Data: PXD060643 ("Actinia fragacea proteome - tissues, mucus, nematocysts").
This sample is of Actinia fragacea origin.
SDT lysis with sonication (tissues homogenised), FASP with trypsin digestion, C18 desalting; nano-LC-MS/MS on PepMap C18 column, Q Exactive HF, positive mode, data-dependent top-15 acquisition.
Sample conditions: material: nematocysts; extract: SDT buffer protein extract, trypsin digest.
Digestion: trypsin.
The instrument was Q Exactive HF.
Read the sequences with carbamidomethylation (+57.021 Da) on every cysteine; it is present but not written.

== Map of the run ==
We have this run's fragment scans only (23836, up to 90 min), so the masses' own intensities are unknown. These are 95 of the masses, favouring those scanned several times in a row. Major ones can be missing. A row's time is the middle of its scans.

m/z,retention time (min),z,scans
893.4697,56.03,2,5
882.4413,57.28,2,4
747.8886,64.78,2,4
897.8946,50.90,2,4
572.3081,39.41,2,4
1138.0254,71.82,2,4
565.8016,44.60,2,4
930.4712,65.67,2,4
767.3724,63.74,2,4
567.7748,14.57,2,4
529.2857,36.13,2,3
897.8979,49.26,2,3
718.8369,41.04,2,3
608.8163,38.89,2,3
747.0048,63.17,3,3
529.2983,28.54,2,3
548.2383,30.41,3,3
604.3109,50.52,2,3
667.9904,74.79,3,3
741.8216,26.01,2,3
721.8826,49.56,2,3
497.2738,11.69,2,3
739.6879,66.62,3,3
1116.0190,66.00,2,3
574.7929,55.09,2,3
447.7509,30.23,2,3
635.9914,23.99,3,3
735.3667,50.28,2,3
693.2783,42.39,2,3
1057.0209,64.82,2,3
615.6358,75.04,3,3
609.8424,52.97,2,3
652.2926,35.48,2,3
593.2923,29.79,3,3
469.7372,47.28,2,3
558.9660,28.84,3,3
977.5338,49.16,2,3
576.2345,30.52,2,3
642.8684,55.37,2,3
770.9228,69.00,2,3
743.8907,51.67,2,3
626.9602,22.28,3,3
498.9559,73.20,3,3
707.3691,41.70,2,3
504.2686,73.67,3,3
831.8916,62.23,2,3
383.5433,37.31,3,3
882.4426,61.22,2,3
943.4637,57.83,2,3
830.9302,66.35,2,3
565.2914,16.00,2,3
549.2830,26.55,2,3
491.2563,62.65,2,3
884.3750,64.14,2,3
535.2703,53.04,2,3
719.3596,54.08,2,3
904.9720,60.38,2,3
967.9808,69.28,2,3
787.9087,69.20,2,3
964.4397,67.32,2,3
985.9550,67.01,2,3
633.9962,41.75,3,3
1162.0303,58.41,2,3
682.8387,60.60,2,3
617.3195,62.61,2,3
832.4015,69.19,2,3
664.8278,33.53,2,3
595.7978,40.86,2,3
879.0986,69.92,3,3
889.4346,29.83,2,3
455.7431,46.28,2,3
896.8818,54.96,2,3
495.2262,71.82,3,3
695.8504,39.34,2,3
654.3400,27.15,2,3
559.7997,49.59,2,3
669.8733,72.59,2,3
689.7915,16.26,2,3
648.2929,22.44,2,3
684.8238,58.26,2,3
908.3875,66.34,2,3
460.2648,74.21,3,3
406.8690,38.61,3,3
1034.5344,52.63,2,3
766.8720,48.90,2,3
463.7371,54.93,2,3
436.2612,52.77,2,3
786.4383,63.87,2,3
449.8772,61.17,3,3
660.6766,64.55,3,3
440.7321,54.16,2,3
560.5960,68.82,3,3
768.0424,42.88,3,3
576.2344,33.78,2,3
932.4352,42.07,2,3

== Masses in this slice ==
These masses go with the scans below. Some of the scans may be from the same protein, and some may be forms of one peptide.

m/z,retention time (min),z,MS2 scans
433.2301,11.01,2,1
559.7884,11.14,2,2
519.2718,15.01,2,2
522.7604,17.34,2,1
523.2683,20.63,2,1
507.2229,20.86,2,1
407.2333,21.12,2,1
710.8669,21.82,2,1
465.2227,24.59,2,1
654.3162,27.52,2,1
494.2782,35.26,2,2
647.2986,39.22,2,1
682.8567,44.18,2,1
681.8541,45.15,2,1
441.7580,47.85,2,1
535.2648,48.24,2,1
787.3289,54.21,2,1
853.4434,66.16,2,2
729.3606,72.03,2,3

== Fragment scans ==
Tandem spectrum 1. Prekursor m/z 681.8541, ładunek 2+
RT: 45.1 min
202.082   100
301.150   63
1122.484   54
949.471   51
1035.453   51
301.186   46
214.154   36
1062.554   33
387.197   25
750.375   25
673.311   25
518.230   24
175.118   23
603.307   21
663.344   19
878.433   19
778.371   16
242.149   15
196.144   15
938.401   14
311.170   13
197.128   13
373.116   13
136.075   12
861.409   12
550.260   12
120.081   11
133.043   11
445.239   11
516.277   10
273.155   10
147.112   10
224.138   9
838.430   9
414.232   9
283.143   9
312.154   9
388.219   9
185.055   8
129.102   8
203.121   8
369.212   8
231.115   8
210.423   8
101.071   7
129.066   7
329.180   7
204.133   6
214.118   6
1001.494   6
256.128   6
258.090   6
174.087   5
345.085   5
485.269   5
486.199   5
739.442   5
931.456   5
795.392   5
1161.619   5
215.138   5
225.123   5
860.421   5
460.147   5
Candidate peptides:
1. SNVLAQFSAGSPGK - 0.99
From: protein disulfide-isomerase (LOC116305384, A0A6P8IV09, Actinia tenebrosa)
Assigned peaks: 202.082 [b2], 301.150 [b3], 949.471 [y10], 301.186 [y3], 1062.554 [y11], 750.375 [y8], 603.307 [y7], 878.433 [y9], 861.409 [y9-NH3], 120.081 [immonium F], 445.239 [y5], 516.277 [y6], 273.155 [a3], 147.112 [y1], 414.232 [b4], 283.143 [b3-H2O], 388.219 [y4], 185.055 [b2-NH3], 129.102 [y1-H2O], 101.071 [immonium Q], 129.066 [internal AG], 204.133 [y2], 214.118 [internal NV], 174.087 [a2], 485.269 [b5], 931.456 [y10-H2O], 1161.619 [y12], 860.421 [y9-H2O]
Probable second peptide in the scan: QISPCDLYPDR (2+, m/z 682.32): 175.118 [y1], 242.149 [b2], 329.180 [b3], 387.197 [y3], 550.260 [y4], 663.344 [y5], 778.371 [y6], 938.401 [y7], 1035.453 [y8], 1122.484 [y9]

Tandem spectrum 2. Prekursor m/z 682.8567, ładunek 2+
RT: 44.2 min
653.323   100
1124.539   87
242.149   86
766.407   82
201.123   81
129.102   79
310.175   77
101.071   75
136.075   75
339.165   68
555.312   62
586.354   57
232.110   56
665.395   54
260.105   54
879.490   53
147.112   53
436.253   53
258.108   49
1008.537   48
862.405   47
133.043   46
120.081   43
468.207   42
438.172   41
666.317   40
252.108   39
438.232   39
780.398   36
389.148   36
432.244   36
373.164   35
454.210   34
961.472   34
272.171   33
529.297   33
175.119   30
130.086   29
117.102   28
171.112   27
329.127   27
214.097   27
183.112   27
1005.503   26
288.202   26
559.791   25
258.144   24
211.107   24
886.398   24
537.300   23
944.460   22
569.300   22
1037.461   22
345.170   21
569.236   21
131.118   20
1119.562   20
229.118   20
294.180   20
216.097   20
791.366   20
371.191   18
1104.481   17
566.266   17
Candidate peptides:
1. EVQELLSQYQK - 0.99
From: Signal recognition particle 54 kDa protein (LOC116307628, A0A6P8JAB2, Actinia tenebrosa)
Assigned peaks: 653.323 [y5], 766.407 [y6], 201.123 [a2], 129.102 [y1-H2O], 101.071 [immonium Q], 136.075 [immonium Y], 339.165 [b3-H2O], 879.490 [y7], 147.112 [y1], 1008.537 [y8], 468.207 [b4-H2O], 438.232 [y3], 130.086 [y1-NH3], 559.791 [y9-H2O^2], 258.144 [y2-NH3], 211.107 [b2-H2O], 1119.562 [y9-NH3], 229.118 [b2], 371.191 [internal QEL]

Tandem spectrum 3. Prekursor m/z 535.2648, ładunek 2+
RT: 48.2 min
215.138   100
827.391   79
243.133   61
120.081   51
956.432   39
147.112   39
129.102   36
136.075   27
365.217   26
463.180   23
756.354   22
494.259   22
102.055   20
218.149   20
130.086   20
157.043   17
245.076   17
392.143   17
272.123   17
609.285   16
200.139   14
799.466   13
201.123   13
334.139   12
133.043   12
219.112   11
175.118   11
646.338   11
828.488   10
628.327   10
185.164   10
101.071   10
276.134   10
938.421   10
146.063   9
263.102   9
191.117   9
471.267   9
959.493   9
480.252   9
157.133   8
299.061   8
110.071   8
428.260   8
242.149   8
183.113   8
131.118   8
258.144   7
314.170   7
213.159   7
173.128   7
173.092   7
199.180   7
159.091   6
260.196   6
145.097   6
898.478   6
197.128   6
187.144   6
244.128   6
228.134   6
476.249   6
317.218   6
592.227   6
Candidate peptides:
1. IEAFDEFAK - 0.99
From: protein disulfide-isomerase (LOC116305384, A0A6P8IV09, Actinia tenebrosa)
Assigned peaks: 215.138 [a2], 827.391 [y7], 243.133 [b2], 120.081 [immonium F], 956.432 [y8], 147.112 [y1], 129.102 [y1-H2O], 365.217 [y3], 463.180 [internal EAFD], 756.354 [y6], 494.259 [y4], 102.055 [immonium E], 218.149 [y2], 130.086 [y1-NH3], 245.076 [internal DE], 392.143 [internal FDE], 609.285 [y5], 200.139 [y2-H2O], 201.123 [y2-NH3], 334.139 [internal AFD], 219.112 [internal AF], 938.421 [y8-H2O], 263.102 [internal FD], 191.117 [internal AF-CO], 314.170 [b3], 476.249 [y4-H2O]

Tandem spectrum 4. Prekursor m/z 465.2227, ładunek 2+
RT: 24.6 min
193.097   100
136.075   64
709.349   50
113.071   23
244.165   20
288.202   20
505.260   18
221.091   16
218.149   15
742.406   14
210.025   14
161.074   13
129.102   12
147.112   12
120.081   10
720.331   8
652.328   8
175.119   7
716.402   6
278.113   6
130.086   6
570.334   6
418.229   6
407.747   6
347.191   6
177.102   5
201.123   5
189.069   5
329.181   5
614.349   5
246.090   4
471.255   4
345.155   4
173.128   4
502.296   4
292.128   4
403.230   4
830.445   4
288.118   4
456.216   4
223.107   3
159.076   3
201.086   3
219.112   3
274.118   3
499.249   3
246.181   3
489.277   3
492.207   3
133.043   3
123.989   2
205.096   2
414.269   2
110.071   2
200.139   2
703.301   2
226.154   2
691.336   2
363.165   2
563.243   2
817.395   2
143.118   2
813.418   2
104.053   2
Candidate peptides:
1. GYGFSAEAK - 0.99
From: Transgelin-3-like (LOC116290246, A0A6P8H9H3, Actinia tenebrosa)
Assigned peaks: 193.097 [a2], 136.075 [immonium Y], 709.349 [y7], 505.260 [y5], 221.091 [b2], 218.149 [y2], 129.102 [y1-H2O], 147.112 [y1], 120.081 [immonium F], 652.328 [y6], 278.113 [b3], 130.086 [y1-NH3], 418.229 [y4], 347.191 [y3], 177.102 [internal GF-CO], 201.123 [y2-NH3], 329.181 [y3-H2O], 292.128 [internal GFS], 288.118 [internal SAE], 456.216 [parent-H2O^2], 159.076 [internal SA], 201.086 [internal AE], 274.118 [internal GFS-H2O], 205.096 [internal GF], 200.139 [y2-H2O], 691.336 [y7-H2O], 363.165 [internal GFSA]

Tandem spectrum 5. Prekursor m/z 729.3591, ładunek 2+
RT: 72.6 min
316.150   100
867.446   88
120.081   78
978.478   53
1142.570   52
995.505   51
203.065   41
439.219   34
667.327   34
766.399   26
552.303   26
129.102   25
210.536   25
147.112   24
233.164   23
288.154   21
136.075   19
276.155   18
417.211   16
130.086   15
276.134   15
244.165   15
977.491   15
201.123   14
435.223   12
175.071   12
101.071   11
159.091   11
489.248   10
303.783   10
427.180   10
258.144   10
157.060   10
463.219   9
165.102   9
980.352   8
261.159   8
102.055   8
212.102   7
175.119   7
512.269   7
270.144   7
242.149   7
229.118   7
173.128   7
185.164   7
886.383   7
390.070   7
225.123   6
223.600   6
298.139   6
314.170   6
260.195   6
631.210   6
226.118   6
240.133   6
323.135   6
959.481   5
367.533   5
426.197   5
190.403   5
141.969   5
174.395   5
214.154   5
Candidate peptides:
1. SDLFQTVDLYEK - 0.99
From: Transgelin-3-like (LOC116290246, A0A6P8H9H3, Actinia tenebrosa)
Assigned peaks: 316.150 [b3], 867.446 [y7], 120.081 [immonium F], 978.478 [y8-NH3], 1142.570 [y9], 995.505 [y8], 203.065 [b2], 439.219 [y3], 667.327 [y5], 766.399 [y6], 552.303 [y4], 129.102 [y1-H2O], 147.112 [y1], 233.164 [internal LF-CO], 288.154 [a3], 136.075 [immonium Y], 276.155 [y2], 130.086 [y1-NH3], 276.134 [internal FQ], 977.491 [y8-H2O], 201.123 [internal TV], 435.223 [a4], 175.071 [a2], 101.071 [immonium Q], 489.248 [y8-H2O^2], 258.144 [y2-H2O], 463.219 [b4], 261.159 [internal LF], 102.055 [immonium E], 229.118 [internal DL], 173.128 [internal TV-CO], 298.139 [b3-H2O]

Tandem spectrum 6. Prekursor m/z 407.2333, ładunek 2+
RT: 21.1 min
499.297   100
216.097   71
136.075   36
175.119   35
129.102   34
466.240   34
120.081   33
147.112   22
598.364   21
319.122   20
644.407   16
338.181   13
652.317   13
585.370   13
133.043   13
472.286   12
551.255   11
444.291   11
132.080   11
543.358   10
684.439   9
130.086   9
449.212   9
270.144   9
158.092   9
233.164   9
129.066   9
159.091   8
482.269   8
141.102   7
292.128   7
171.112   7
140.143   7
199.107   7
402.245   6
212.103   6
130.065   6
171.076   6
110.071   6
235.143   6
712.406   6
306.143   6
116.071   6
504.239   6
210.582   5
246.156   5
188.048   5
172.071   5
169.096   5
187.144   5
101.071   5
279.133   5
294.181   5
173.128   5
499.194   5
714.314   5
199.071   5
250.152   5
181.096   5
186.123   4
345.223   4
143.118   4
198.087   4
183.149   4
Candidate peptides:
1. TNVPNIR - 0.99
From: AMP deaminase (LOC116291699, A0A6P8HQ49, Actinia tenebrosa)
Assigned peaks: 499.297 [y4], 216.097 [b2], 175.119 [y1], 598.364 [y5], 158.092 [y1-NH3], 482.269 [y4-NH3], 402.245 [y3], 712.406 [y6], 199.071 [b2-NH3], 250.152 [y4^2], 198.087 [b2-H2O]

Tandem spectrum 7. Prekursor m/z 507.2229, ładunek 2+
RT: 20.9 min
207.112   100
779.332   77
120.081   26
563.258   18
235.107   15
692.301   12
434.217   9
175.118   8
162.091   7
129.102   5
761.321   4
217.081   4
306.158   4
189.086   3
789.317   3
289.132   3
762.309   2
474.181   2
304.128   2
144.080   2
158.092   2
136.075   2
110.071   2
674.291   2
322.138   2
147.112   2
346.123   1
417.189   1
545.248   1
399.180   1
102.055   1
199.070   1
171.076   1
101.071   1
Candidate peptides:
1. SFSEEQMR - 0.99
From: Transgelin-3-like (LOC116290246, A0A6P8H9H3, Actinia tenebrosa)
Assigned peaks: 207.112 [a2], 779.332 [y6], 120.081 [immonium F], 563.258 [y4], 235.107 [b2], 692.301 [y5], 434.217 [y3], 175.118 [y1], 761.321 [y6-H2O], 217.081 [internal SE], 306.158 [y2], 189.086 [internal SE-CO], 289.132 [y2-NH3], 762.309 [y6-NH3], 474.181 [internal SEEQ], 304.128 [b3-H2O], 158.092 [y1-NH3], 674.291 [y5-H2O], 322.138 [b3], 346.123 [internal SEE], 417.189 [y3-NH3], 545.248 [y4-H2O], 102.055 [immonium E], 199.070 [internal SE-H2O], 101.071 [immonium Q]

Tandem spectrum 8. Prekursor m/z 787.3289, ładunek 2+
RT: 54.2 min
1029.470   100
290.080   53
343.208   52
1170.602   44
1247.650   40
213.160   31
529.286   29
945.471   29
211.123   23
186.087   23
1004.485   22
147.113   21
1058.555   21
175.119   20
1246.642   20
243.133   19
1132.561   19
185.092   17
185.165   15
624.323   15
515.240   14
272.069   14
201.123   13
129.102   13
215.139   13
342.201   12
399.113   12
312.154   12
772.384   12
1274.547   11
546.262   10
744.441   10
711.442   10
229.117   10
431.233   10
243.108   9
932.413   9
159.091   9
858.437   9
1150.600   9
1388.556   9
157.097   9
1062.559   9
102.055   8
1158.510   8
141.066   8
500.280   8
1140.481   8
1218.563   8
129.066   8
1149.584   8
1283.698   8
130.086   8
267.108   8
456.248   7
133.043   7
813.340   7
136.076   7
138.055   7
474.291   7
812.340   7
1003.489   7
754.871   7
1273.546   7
Candidate peptides:
1. ANDDEPCGWWPAR - 0.99
From: Synaptic functional regulator FMR1-like (LOC116294083, A0A6P8HXS9, Actinia tenebrosa)
Assigned peaks: 1029.470 [y8], 343.208 [y3], 529.286 [y4], 186.087 [b2], 175.119 [y1], 515.240 [y8^2], 399.113 [b4-NH3], 772.384 [y6], 932.413 [y7], 159.091 [immonium W], 1388.556 [y11], 102.055 [immonium E], 1158.510 [y9], 133.043 [immonium C(cam)], 1273.546 [y10]

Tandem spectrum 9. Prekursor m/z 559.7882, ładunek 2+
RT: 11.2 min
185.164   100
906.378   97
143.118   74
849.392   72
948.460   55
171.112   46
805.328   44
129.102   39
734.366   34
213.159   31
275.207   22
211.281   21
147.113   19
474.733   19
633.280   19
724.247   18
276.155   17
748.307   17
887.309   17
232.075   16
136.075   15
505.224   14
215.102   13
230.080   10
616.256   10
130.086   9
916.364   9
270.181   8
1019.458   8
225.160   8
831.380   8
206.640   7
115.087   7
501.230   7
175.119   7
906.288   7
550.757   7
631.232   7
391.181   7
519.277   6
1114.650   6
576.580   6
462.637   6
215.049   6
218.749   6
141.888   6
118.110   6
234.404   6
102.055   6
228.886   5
Candidate peptides:
1. GLVDSQEDKK - 0.99
From: protein disulfide-isomerase (LOC116305384, A0A6P8IV09, Actinia tenebrosa)
Assigned peaks: 143.118 [a2], 849.392 [y7], 948.460 [y8], 171.112 [b2], 129.102 [y1-H2O], 734.366 [y6], 275.207 [y2], 147.113 [y1], 474.733 [y8^2], 130.086 [y1-NH3], 270.181 [b3], 831.380 [y7-H2O], 501.230 [internal QEDK], 519.277 [y4], 102.055 [immonium E]

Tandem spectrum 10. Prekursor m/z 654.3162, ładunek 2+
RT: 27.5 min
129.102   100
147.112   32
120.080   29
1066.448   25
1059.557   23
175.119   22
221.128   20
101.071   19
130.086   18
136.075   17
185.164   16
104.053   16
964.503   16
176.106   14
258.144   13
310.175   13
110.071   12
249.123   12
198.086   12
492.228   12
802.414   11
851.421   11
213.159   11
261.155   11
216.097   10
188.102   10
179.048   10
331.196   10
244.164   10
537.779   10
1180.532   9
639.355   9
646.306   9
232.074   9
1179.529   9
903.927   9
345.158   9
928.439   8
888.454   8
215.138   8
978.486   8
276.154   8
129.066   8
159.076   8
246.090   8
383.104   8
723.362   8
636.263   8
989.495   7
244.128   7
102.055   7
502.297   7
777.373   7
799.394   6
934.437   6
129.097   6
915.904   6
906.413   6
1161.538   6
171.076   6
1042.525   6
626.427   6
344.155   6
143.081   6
Candidate peptides:
1. KLCEWVSEEK - 0.99
From: Obg-like ATPase 1 (LOC116297917, A0A6P8I3M8, Actinia tenebrosa)
Assigned peaks: 129.102 [y1-H2O], 147.112 [y1], 1066.448 [y8], 130.086 [y1-NH3], 258.144 [y2-H2O], 492.228 [y4], 1180.532 [y9 iso1], 1179.529 [y9], 276.154 [y2], 102.055 [immonium E], 777.373 [y6], 906.413 [y7]

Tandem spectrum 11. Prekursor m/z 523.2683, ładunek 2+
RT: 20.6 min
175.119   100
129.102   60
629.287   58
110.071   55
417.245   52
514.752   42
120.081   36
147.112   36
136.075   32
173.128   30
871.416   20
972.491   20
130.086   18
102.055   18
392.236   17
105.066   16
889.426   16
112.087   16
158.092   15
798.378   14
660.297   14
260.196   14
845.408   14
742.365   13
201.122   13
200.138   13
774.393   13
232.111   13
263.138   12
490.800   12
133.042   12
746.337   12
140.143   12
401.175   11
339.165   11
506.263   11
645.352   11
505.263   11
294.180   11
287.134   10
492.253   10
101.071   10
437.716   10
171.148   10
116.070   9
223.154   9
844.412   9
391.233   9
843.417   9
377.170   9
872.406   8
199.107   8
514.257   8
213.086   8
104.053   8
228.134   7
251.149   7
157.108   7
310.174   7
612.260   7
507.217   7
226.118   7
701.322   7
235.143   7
Candidate peptides:
1. RDEIDLER - 0.99
From: AMP deaminase (LOC116291699, A0A6P8HQ49, Actinia tenebrosa)
Assigned peaks: 175.119 [y1], 629.287 [b5], 417.245 [y3], 514.752 [parent-NH3^2], 871.416 [b7], 102.055 [immonium E], 889.426 [y7], 112.087 [immonium R-NH3], 158.092 [y1-NH3], 742.365 [b6], 774.393 [y6], 401.175 [b3], 645.352 [y5], 287.134 [y2-NH3], 843.417 [a7], 872.406 [y7-NH3], 514.257 [b4], 157.108 [y1-H2O], 612.260 [b5-NH3]

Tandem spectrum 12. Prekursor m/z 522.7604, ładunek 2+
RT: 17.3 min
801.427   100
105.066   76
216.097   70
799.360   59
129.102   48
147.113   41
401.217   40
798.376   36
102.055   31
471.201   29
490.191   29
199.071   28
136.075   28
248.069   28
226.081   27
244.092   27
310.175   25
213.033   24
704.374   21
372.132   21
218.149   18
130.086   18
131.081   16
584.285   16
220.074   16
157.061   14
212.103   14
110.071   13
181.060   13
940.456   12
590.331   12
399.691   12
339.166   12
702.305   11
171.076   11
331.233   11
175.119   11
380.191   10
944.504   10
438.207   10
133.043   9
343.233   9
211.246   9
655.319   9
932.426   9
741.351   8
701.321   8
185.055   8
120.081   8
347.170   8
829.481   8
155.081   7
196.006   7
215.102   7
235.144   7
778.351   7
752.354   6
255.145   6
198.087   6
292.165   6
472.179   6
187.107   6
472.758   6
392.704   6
Candidate peptides:
1. NEPNCVIAK - 0.99
From: protein disulfide-isomerase (LOC116305384, A0A6P8IV09, Actinia tenebrosa)
Assigned peaks: 801.427 [y7], 216.097 [a2], 129.102 [y1-H2O], 147.113 [y1], 401.217 [y7^2], 102.055 [immonium E], 471.201 [internal PNCV], 226.081 [b2-H2O], 244.092 [b2], 704.374 [y6], 372.132 [internal PNC], 218.149 [y2], 130.086 [y1-NH3], 584.285 [internal PNCVI], 590.331 [y5], 331.233 [y3], 133.043 [immonium C(cam)], 655.319 [internal PNCVIA], 392.704 [y7-NH3^2]

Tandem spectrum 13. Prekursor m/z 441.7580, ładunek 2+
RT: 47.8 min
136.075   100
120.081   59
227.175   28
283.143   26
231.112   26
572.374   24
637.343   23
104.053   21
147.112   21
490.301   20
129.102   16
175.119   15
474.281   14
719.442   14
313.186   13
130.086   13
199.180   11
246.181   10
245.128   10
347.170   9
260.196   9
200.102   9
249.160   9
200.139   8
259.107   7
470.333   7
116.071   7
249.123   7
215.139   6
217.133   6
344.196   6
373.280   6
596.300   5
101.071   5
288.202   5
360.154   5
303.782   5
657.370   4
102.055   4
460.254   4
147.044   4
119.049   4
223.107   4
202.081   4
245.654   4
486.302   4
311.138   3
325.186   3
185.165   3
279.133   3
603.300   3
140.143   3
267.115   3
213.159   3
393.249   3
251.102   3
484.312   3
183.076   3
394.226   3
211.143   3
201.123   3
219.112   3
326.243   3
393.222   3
Candidate peptides:
1. YFAQLLK - 0.75
From: AMP deaminase (LOC116291699, A0A6P8HQ49, Actinia tenebrosa), if the peptide is right
Assigned peaks: 136.075 [immonium Y], 120.081 [immonium F], 227.175 [internal LL], 283.143 [a2], 572.374 [y5], 147.112 [y1], 129.102 [y1-H2O], 719.442 [y6], 313.186 [internal AQL], 130.086 [y1-NH3], 199.180 [internal LL-CO], 347.170 [internal FAQ], 260.196 [y2], 200.102 [internal AQ], 373.280 [y3], 101.071 [immonium Q], 460.254 [internal FAQL], 311.138 [b2], 484.312 [y4-NH3], 219.112 [internal FA]

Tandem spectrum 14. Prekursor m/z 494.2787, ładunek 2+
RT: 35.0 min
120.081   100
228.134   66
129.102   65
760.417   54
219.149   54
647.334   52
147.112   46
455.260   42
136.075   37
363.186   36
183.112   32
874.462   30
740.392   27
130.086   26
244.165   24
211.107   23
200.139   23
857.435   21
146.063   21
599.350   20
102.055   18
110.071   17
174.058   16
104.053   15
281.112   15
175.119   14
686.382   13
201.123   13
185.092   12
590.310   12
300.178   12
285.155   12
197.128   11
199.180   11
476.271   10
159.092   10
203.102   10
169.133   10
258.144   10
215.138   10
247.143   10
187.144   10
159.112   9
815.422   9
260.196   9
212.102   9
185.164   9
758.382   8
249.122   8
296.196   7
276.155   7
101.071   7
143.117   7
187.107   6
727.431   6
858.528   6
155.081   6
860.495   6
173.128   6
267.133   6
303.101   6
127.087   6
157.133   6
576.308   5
Candidate peptides:
1. LNLGNISEK - 0.99
From: Trichohyalin-like isoform X1 (LOC116302381, A0A6P8IMA5, Actinia tenebrosa)
Assigned peaks: 228.134 [b2], 129.102 [y1-H2O], 760.417 [y7], 647.334 [y6], 147.112 [y1], 363.186 [y3], 874.462 [y8], 130.086 [y1-NH3], 211.107 [b2-NH3], 200.139 [a2], 857.435 [y8-NH3], 102.055 [immonium E], 590.310 [y5], 285.155 [internal NLG], 476.271 [y4], 258.144 [y2-H2O], 276.155 [y2]

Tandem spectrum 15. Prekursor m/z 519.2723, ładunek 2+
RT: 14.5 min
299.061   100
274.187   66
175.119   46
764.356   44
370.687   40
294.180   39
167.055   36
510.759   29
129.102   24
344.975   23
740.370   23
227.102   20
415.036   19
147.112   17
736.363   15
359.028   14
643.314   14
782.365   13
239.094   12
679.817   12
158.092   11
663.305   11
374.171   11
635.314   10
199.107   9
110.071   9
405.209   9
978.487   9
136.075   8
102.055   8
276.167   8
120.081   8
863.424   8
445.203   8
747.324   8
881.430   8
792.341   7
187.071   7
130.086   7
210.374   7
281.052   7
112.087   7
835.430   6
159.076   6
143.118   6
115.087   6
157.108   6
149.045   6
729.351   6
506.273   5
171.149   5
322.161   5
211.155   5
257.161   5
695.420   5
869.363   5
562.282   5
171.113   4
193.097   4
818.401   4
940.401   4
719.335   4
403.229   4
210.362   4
Candidate peptides:
1. RVSYEEVR - 0.99
From: Synaptic functional regulator FMR1-like (LOC116294083, A0A6P8HXS9, Actinia tenebrosa)
Assigned peaks: 274.187 [y2], 175.119 [y1], 764.356 [b6], 510.759 [parent-NH3^2], 736.363 [a6], 782.365 [y6], 158.092 [y1-NH3], 374.171 [b6-NH3^2], 635.314 [b5], 136.075 [immonium Y], 102.055 [immonium E], 863.424 [b7], 747.324 [b6-NH3], 881.430 [y7], 112.087 [immonium R-NH3], 835.430 [a7], 157.108 [y1-H2O], 506.273 [b4], 257.161 [y2-NH3], 403.229 [y3]

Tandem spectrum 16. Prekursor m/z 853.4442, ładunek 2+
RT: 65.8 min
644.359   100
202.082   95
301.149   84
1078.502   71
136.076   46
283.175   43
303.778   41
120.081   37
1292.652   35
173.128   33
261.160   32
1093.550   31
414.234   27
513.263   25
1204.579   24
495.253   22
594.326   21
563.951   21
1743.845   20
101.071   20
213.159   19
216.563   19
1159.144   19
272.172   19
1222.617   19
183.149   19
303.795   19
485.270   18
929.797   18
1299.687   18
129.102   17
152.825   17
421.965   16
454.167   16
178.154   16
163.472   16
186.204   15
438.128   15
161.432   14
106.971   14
Relative to scan 1, this peptide measures about 343.18 Da heavier. The peaks in common include scan 1's b2, b3, b4 and b5. Moved by the same mass: that scan's y3 to 644.359 (y6 here), y8 to 1093.550 (y11 here), y10 to 1292.652 (y13 here).
Candidate peptides:
1. SNVLAQFSAGSPGKTEL - 0.90
From: protein disulfide-isomerase (LOC116305384, A0A6P8IV09, Actinia tenebrosa)
Assigned peaks: 644.359 [y6], 202.082 [b2], 301.149 [b3], 283.175 [internal PGK], 120.081 [immonium F], 1292.652 [y13], 1093.550 [y11], 414.234 [b4], 513.263 [internal PGKTE], 1204.579 [y12-NH3], 101.071 [immonium Q], 485.270 [b5]

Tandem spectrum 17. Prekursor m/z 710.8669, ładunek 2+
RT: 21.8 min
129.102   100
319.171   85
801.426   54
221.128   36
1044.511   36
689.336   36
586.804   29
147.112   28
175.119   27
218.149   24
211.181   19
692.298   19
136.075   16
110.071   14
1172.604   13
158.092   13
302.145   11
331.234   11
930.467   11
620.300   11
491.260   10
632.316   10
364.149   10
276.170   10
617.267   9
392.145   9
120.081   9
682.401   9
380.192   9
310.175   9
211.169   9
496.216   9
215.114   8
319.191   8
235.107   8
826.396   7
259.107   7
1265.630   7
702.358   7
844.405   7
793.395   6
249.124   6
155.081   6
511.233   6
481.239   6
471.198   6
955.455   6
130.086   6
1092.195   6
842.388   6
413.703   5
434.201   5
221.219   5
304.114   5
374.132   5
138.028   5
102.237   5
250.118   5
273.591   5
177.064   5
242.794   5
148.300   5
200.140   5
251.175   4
Relative to scan 12, this peptide measures about 376.21 Da heavier. Recurring here: that scan's y1, y2, y3 and y7. Moved by the same mass: that scan's b2 to 620.300 (b5 here).
Candidate peptides:
1. TFKNEPNCVIAK - 0.99
From: protein disulfide-isomerase (LOC116305384, A0A6P8IV09, Actinia tenebrosa)
Assigned peaks: 129.102 [y1-H2O], 801.426 [y7], 221.128 [a2], 1044.511 [y9], 586.804 [y10^2], 147.112 [y1], 218.149 [y2], 1172.604 [y10], 331.234 [y3], 930.467 [y8], 620.300 [b5], 491.260 [b4], 120.081 [immonium F], 496.216 [b8^2], 249.124 [b2], 471.198 [internal PNCV], 130.086 [y1-NH3], 200.140 [y2-H2O]

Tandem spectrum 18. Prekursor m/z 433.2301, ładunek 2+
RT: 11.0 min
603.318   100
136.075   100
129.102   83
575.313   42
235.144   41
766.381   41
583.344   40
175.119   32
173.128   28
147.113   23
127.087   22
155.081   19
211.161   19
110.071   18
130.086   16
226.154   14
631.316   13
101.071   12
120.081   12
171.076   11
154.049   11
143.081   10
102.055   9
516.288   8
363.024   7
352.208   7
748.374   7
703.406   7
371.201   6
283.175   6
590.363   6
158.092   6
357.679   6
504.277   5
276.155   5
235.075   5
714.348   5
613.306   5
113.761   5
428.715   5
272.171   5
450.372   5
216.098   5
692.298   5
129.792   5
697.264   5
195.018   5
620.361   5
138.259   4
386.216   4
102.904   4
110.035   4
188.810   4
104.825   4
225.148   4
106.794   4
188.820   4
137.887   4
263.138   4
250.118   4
Candidate peptides:
1. VYSQNVR - 0.90
From: AMP deaminase (LOC116291699, A0A6P8HQ49, Actinia tenebrosa)
Assigned peaks: 603.318 [y5], 136.075 [immonium Y], 235.144 [a2], 766.381 [y6], 175.119 [y1], 101.071 [immonium Q], 516.288 [y4], 748.374 [y6-H2O], 371.201 [y3-NH3], 158.092 [y1-NH3], 263.138 [b2]

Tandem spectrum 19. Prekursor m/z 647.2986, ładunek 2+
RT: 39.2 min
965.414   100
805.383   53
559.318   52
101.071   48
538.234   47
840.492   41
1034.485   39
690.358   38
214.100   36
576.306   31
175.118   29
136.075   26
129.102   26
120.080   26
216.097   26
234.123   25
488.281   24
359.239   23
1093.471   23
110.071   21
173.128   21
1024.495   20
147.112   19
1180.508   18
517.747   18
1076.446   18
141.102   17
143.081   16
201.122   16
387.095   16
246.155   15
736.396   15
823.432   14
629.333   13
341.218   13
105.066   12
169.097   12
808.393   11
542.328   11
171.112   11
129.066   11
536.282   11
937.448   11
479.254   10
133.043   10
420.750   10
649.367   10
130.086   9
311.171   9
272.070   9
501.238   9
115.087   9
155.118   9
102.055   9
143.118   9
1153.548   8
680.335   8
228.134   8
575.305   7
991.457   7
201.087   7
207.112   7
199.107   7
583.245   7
Candidate peptides:
1. LSQCDMAELAR - 0.99
From: AMP deaminase (LOC116291699, A0A6P8HQ49, Actinia tenebrosa)
Assigned peaks: 965.414 [y8], 805.383 [y7], 559.318 [y5], 101.071 [immonium Q], 538.234 [y9-H2O^2], 690.358 [y6], 175.118 [y1], 488.281 [y4], 359.239 [y3], 1093.471 [y9], 173.128 [a2], 1180.508 [y10], 1076.446 [y9-NH3], 201.122 [b2], 246.155 [y2], 133.043 [immonium C(cam)], 311.171 [b3-H2O], 102.055 [immonium E]

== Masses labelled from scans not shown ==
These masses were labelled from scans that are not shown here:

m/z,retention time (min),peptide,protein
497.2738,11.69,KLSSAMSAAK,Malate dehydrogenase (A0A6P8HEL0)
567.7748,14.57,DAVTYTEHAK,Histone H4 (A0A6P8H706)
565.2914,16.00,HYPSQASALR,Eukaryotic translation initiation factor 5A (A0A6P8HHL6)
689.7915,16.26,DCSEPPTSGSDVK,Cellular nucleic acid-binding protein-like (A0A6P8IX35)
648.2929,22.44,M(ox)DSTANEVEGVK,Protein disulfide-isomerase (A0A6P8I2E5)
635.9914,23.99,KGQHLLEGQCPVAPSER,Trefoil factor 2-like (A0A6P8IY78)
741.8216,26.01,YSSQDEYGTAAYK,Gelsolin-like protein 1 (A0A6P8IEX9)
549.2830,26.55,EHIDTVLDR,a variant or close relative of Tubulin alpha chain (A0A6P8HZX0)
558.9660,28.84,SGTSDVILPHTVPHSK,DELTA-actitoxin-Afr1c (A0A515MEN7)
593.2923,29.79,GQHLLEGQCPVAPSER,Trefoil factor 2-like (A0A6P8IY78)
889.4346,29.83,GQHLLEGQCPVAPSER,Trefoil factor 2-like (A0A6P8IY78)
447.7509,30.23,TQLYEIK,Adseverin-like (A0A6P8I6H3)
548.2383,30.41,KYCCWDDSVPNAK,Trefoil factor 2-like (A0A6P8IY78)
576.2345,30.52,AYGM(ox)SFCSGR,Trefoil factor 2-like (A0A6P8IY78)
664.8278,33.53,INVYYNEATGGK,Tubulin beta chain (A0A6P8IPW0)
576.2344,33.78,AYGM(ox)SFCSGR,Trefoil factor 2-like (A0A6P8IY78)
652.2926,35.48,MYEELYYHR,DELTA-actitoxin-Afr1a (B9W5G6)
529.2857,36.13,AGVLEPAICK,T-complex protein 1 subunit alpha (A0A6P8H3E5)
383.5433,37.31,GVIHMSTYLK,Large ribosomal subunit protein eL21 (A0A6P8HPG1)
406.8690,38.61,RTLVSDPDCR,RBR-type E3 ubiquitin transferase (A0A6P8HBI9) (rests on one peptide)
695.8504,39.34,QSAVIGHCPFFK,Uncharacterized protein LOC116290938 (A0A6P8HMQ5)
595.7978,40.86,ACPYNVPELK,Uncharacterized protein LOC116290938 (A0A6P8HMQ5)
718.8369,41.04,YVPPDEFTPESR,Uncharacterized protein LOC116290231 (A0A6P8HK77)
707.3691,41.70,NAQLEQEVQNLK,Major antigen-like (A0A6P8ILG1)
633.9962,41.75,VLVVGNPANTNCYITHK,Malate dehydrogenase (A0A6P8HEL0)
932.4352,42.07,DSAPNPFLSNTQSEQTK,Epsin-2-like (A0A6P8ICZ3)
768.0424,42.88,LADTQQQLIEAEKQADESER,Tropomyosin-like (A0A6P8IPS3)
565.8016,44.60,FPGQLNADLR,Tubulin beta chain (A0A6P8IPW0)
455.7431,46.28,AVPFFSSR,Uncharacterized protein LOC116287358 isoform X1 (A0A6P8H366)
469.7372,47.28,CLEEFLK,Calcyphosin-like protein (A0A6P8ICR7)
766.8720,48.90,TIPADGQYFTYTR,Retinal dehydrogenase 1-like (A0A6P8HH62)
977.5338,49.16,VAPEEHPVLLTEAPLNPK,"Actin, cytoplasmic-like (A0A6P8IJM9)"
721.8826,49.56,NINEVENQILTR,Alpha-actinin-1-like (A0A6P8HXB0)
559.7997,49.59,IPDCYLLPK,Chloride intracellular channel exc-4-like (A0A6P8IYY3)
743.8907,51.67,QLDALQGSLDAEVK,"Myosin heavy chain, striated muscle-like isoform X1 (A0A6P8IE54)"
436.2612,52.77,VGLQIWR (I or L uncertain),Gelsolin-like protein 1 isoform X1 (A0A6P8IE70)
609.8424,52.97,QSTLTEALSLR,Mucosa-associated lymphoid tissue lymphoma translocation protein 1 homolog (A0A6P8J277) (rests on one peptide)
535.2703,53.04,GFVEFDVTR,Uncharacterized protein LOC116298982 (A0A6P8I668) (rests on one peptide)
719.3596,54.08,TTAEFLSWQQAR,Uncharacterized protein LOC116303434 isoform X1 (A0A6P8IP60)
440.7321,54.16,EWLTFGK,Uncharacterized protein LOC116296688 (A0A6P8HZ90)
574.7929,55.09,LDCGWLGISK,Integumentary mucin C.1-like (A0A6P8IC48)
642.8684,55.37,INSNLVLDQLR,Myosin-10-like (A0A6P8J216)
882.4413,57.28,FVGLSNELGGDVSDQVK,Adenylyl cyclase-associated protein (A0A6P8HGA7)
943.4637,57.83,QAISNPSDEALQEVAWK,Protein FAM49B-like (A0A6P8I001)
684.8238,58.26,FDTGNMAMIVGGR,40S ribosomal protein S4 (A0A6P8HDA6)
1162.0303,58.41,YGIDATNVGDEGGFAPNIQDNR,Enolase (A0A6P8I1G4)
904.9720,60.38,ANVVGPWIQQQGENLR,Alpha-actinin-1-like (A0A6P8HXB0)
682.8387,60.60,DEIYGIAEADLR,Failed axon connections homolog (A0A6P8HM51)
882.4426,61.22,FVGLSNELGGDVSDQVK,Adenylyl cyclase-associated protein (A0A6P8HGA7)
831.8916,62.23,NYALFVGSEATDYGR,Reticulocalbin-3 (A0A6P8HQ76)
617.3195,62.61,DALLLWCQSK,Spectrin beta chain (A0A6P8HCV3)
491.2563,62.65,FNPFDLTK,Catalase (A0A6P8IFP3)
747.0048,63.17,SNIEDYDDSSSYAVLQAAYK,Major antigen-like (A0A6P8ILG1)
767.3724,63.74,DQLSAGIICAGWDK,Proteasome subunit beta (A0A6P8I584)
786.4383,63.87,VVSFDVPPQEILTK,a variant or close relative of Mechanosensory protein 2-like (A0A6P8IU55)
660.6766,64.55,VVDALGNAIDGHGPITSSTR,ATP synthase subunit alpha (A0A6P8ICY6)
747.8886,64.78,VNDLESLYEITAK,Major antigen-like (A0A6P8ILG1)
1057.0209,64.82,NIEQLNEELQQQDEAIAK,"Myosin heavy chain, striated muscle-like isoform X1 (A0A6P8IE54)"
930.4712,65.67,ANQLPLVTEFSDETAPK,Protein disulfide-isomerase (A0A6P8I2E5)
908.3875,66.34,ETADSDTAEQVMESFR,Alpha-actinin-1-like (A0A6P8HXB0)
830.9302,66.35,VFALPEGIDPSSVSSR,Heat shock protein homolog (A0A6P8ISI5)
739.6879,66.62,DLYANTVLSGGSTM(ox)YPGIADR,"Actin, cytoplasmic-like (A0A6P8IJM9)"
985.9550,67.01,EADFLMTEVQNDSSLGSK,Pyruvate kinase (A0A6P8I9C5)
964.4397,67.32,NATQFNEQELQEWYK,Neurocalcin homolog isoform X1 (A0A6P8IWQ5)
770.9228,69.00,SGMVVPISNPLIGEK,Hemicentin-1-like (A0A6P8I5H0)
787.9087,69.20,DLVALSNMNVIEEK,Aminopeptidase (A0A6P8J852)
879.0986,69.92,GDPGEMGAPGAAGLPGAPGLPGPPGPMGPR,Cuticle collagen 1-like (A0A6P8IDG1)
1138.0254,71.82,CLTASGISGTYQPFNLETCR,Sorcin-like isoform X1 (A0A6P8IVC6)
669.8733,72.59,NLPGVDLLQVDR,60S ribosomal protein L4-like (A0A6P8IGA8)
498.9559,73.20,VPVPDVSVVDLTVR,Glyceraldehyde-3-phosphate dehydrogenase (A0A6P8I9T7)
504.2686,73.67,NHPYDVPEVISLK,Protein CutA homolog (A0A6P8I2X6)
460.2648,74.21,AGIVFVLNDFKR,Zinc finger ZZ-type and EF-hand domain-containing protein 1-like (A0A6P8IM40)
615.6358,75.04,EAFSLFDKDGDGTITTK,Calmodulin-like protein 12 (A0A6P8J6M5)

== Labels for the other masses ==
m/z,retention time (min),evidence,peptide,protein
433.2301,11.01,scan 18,VYSQNVR,AMP deaminase (A0A6P8HQ49)
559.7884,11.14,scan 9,GLVDSQEDKK,protein disulfide-isomerase (A0A6P8IV09)
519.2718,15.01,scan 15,RVSYEEVR,Synaptic functional regulator FMR1-like (A0A6P8HXS9)
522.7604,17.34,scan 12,NEPNCVIAK,protein disulfide-isomerase (A0A6P8IV09)
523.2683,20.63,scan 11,RDEIDLER,AMP deaminase (A0A6P8HQ49)
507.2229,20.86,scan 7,SFSEEQMR,Transgelin-3-like (A0A6P8H9H3)
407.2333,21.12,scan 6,TNVPNIR,AMP deaminase (A0A6P8HQ49)
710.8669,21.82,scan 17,TFKNEPNCVIAK,protein disulfide-isomerase (A0A6P8IV09)
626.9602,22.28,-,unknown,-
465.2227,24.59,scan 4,GYGFSAEAK,Transgelin-3-like (A0A6P8H9H3)
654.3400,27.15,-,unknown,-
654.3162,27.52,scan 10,KLCEWVSEEK,Obg-like ATPase 1 (A0A6P8I3M8)
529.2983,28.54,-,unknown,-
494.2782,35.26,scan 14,LNLGNISEK,Trichohyalin-like isoform X1 (A0A6P8IMA5)
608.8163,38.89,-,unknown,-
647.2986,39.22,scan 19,LSQCDMAELAR,AMP deaminase (A0A6P8HQ49)
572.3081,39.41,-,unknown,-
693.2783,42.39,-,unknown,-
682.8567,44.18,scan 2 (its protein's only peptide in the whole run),EVQELLSQYQK,Signal recognition particle 54 kDa protein (A0A6P8JAB2) (rests on one peptide)
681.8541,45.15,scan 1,SNVLAQFSAGSPGK,protein disulfide-isomerase (A0A6P8IV09)
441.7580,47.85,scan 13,YFAQLLK (uncertain),"AMP deaminase (A0A6P8HQ49), if the peptide is right"
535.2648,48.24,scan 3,IEAFDEFAK,protein disulfide-isomerase (A0A6P8IV09)
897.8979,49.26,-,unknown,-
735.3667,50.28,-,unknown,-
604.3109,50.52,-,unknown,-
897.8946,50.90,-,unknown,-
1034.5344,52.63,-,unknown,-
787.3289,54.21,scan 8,ANDDEPCGWWPAR,Synaptic functional regulator FMR1-like (A0A6P8HXS9)
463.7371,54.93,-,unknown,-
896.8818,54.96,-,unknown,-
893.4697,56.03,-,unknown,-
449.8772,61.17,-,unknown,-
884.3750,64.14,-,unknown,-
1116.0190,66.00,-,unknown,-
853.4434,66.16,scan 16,SNVLAQFSAGSPGKTEL,protein disulfide-isomerase (A0A6P8IV09)
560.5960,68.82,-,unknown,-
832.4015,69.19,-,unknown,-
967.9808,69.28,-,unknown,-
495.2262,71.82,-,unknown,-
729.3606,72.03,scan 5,SDLFQTVDLYEK,Transgelin-3-like (A0A6P8H9H3)
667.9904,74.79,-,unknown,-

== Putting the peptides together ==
- Scans 1, 3, 9, 12, 16 and 17: 6 peptides of protein disulfide-isomerase (LOC116305384, A0A6P8IV09, Actinia tenebrosa). These scans cover residues 187-198, 266-274, 292-301 and 348-364 of its 364 residues.
- Scans 4, 5 and 7: 3 peptides of Transgelin-3-like (LOC116290246, A0A6P8H9H3, Actinia tenebrosa). These scans cover residues 7-15, 103-114 and 152-159 of its 167 residues.
- Scans 6, 11, 18 and 19: 4 peptides of AMP deaminase (LOC116291699, A0A6P8HQ49, Actinia tenebrosa). These scans cover residues 115-122, 500-506, 726-736 and 765-771 of its 792 residues. Scan 13 may belong here too.
- Scans 8 and 15: 2 peptides of Synaptic functional regulator FMR1-like (LOC116294083, A0A6P8HXS9, Actinia tenebrosa). These scans cover residues 41-48 and 71-83 of its 700 residues.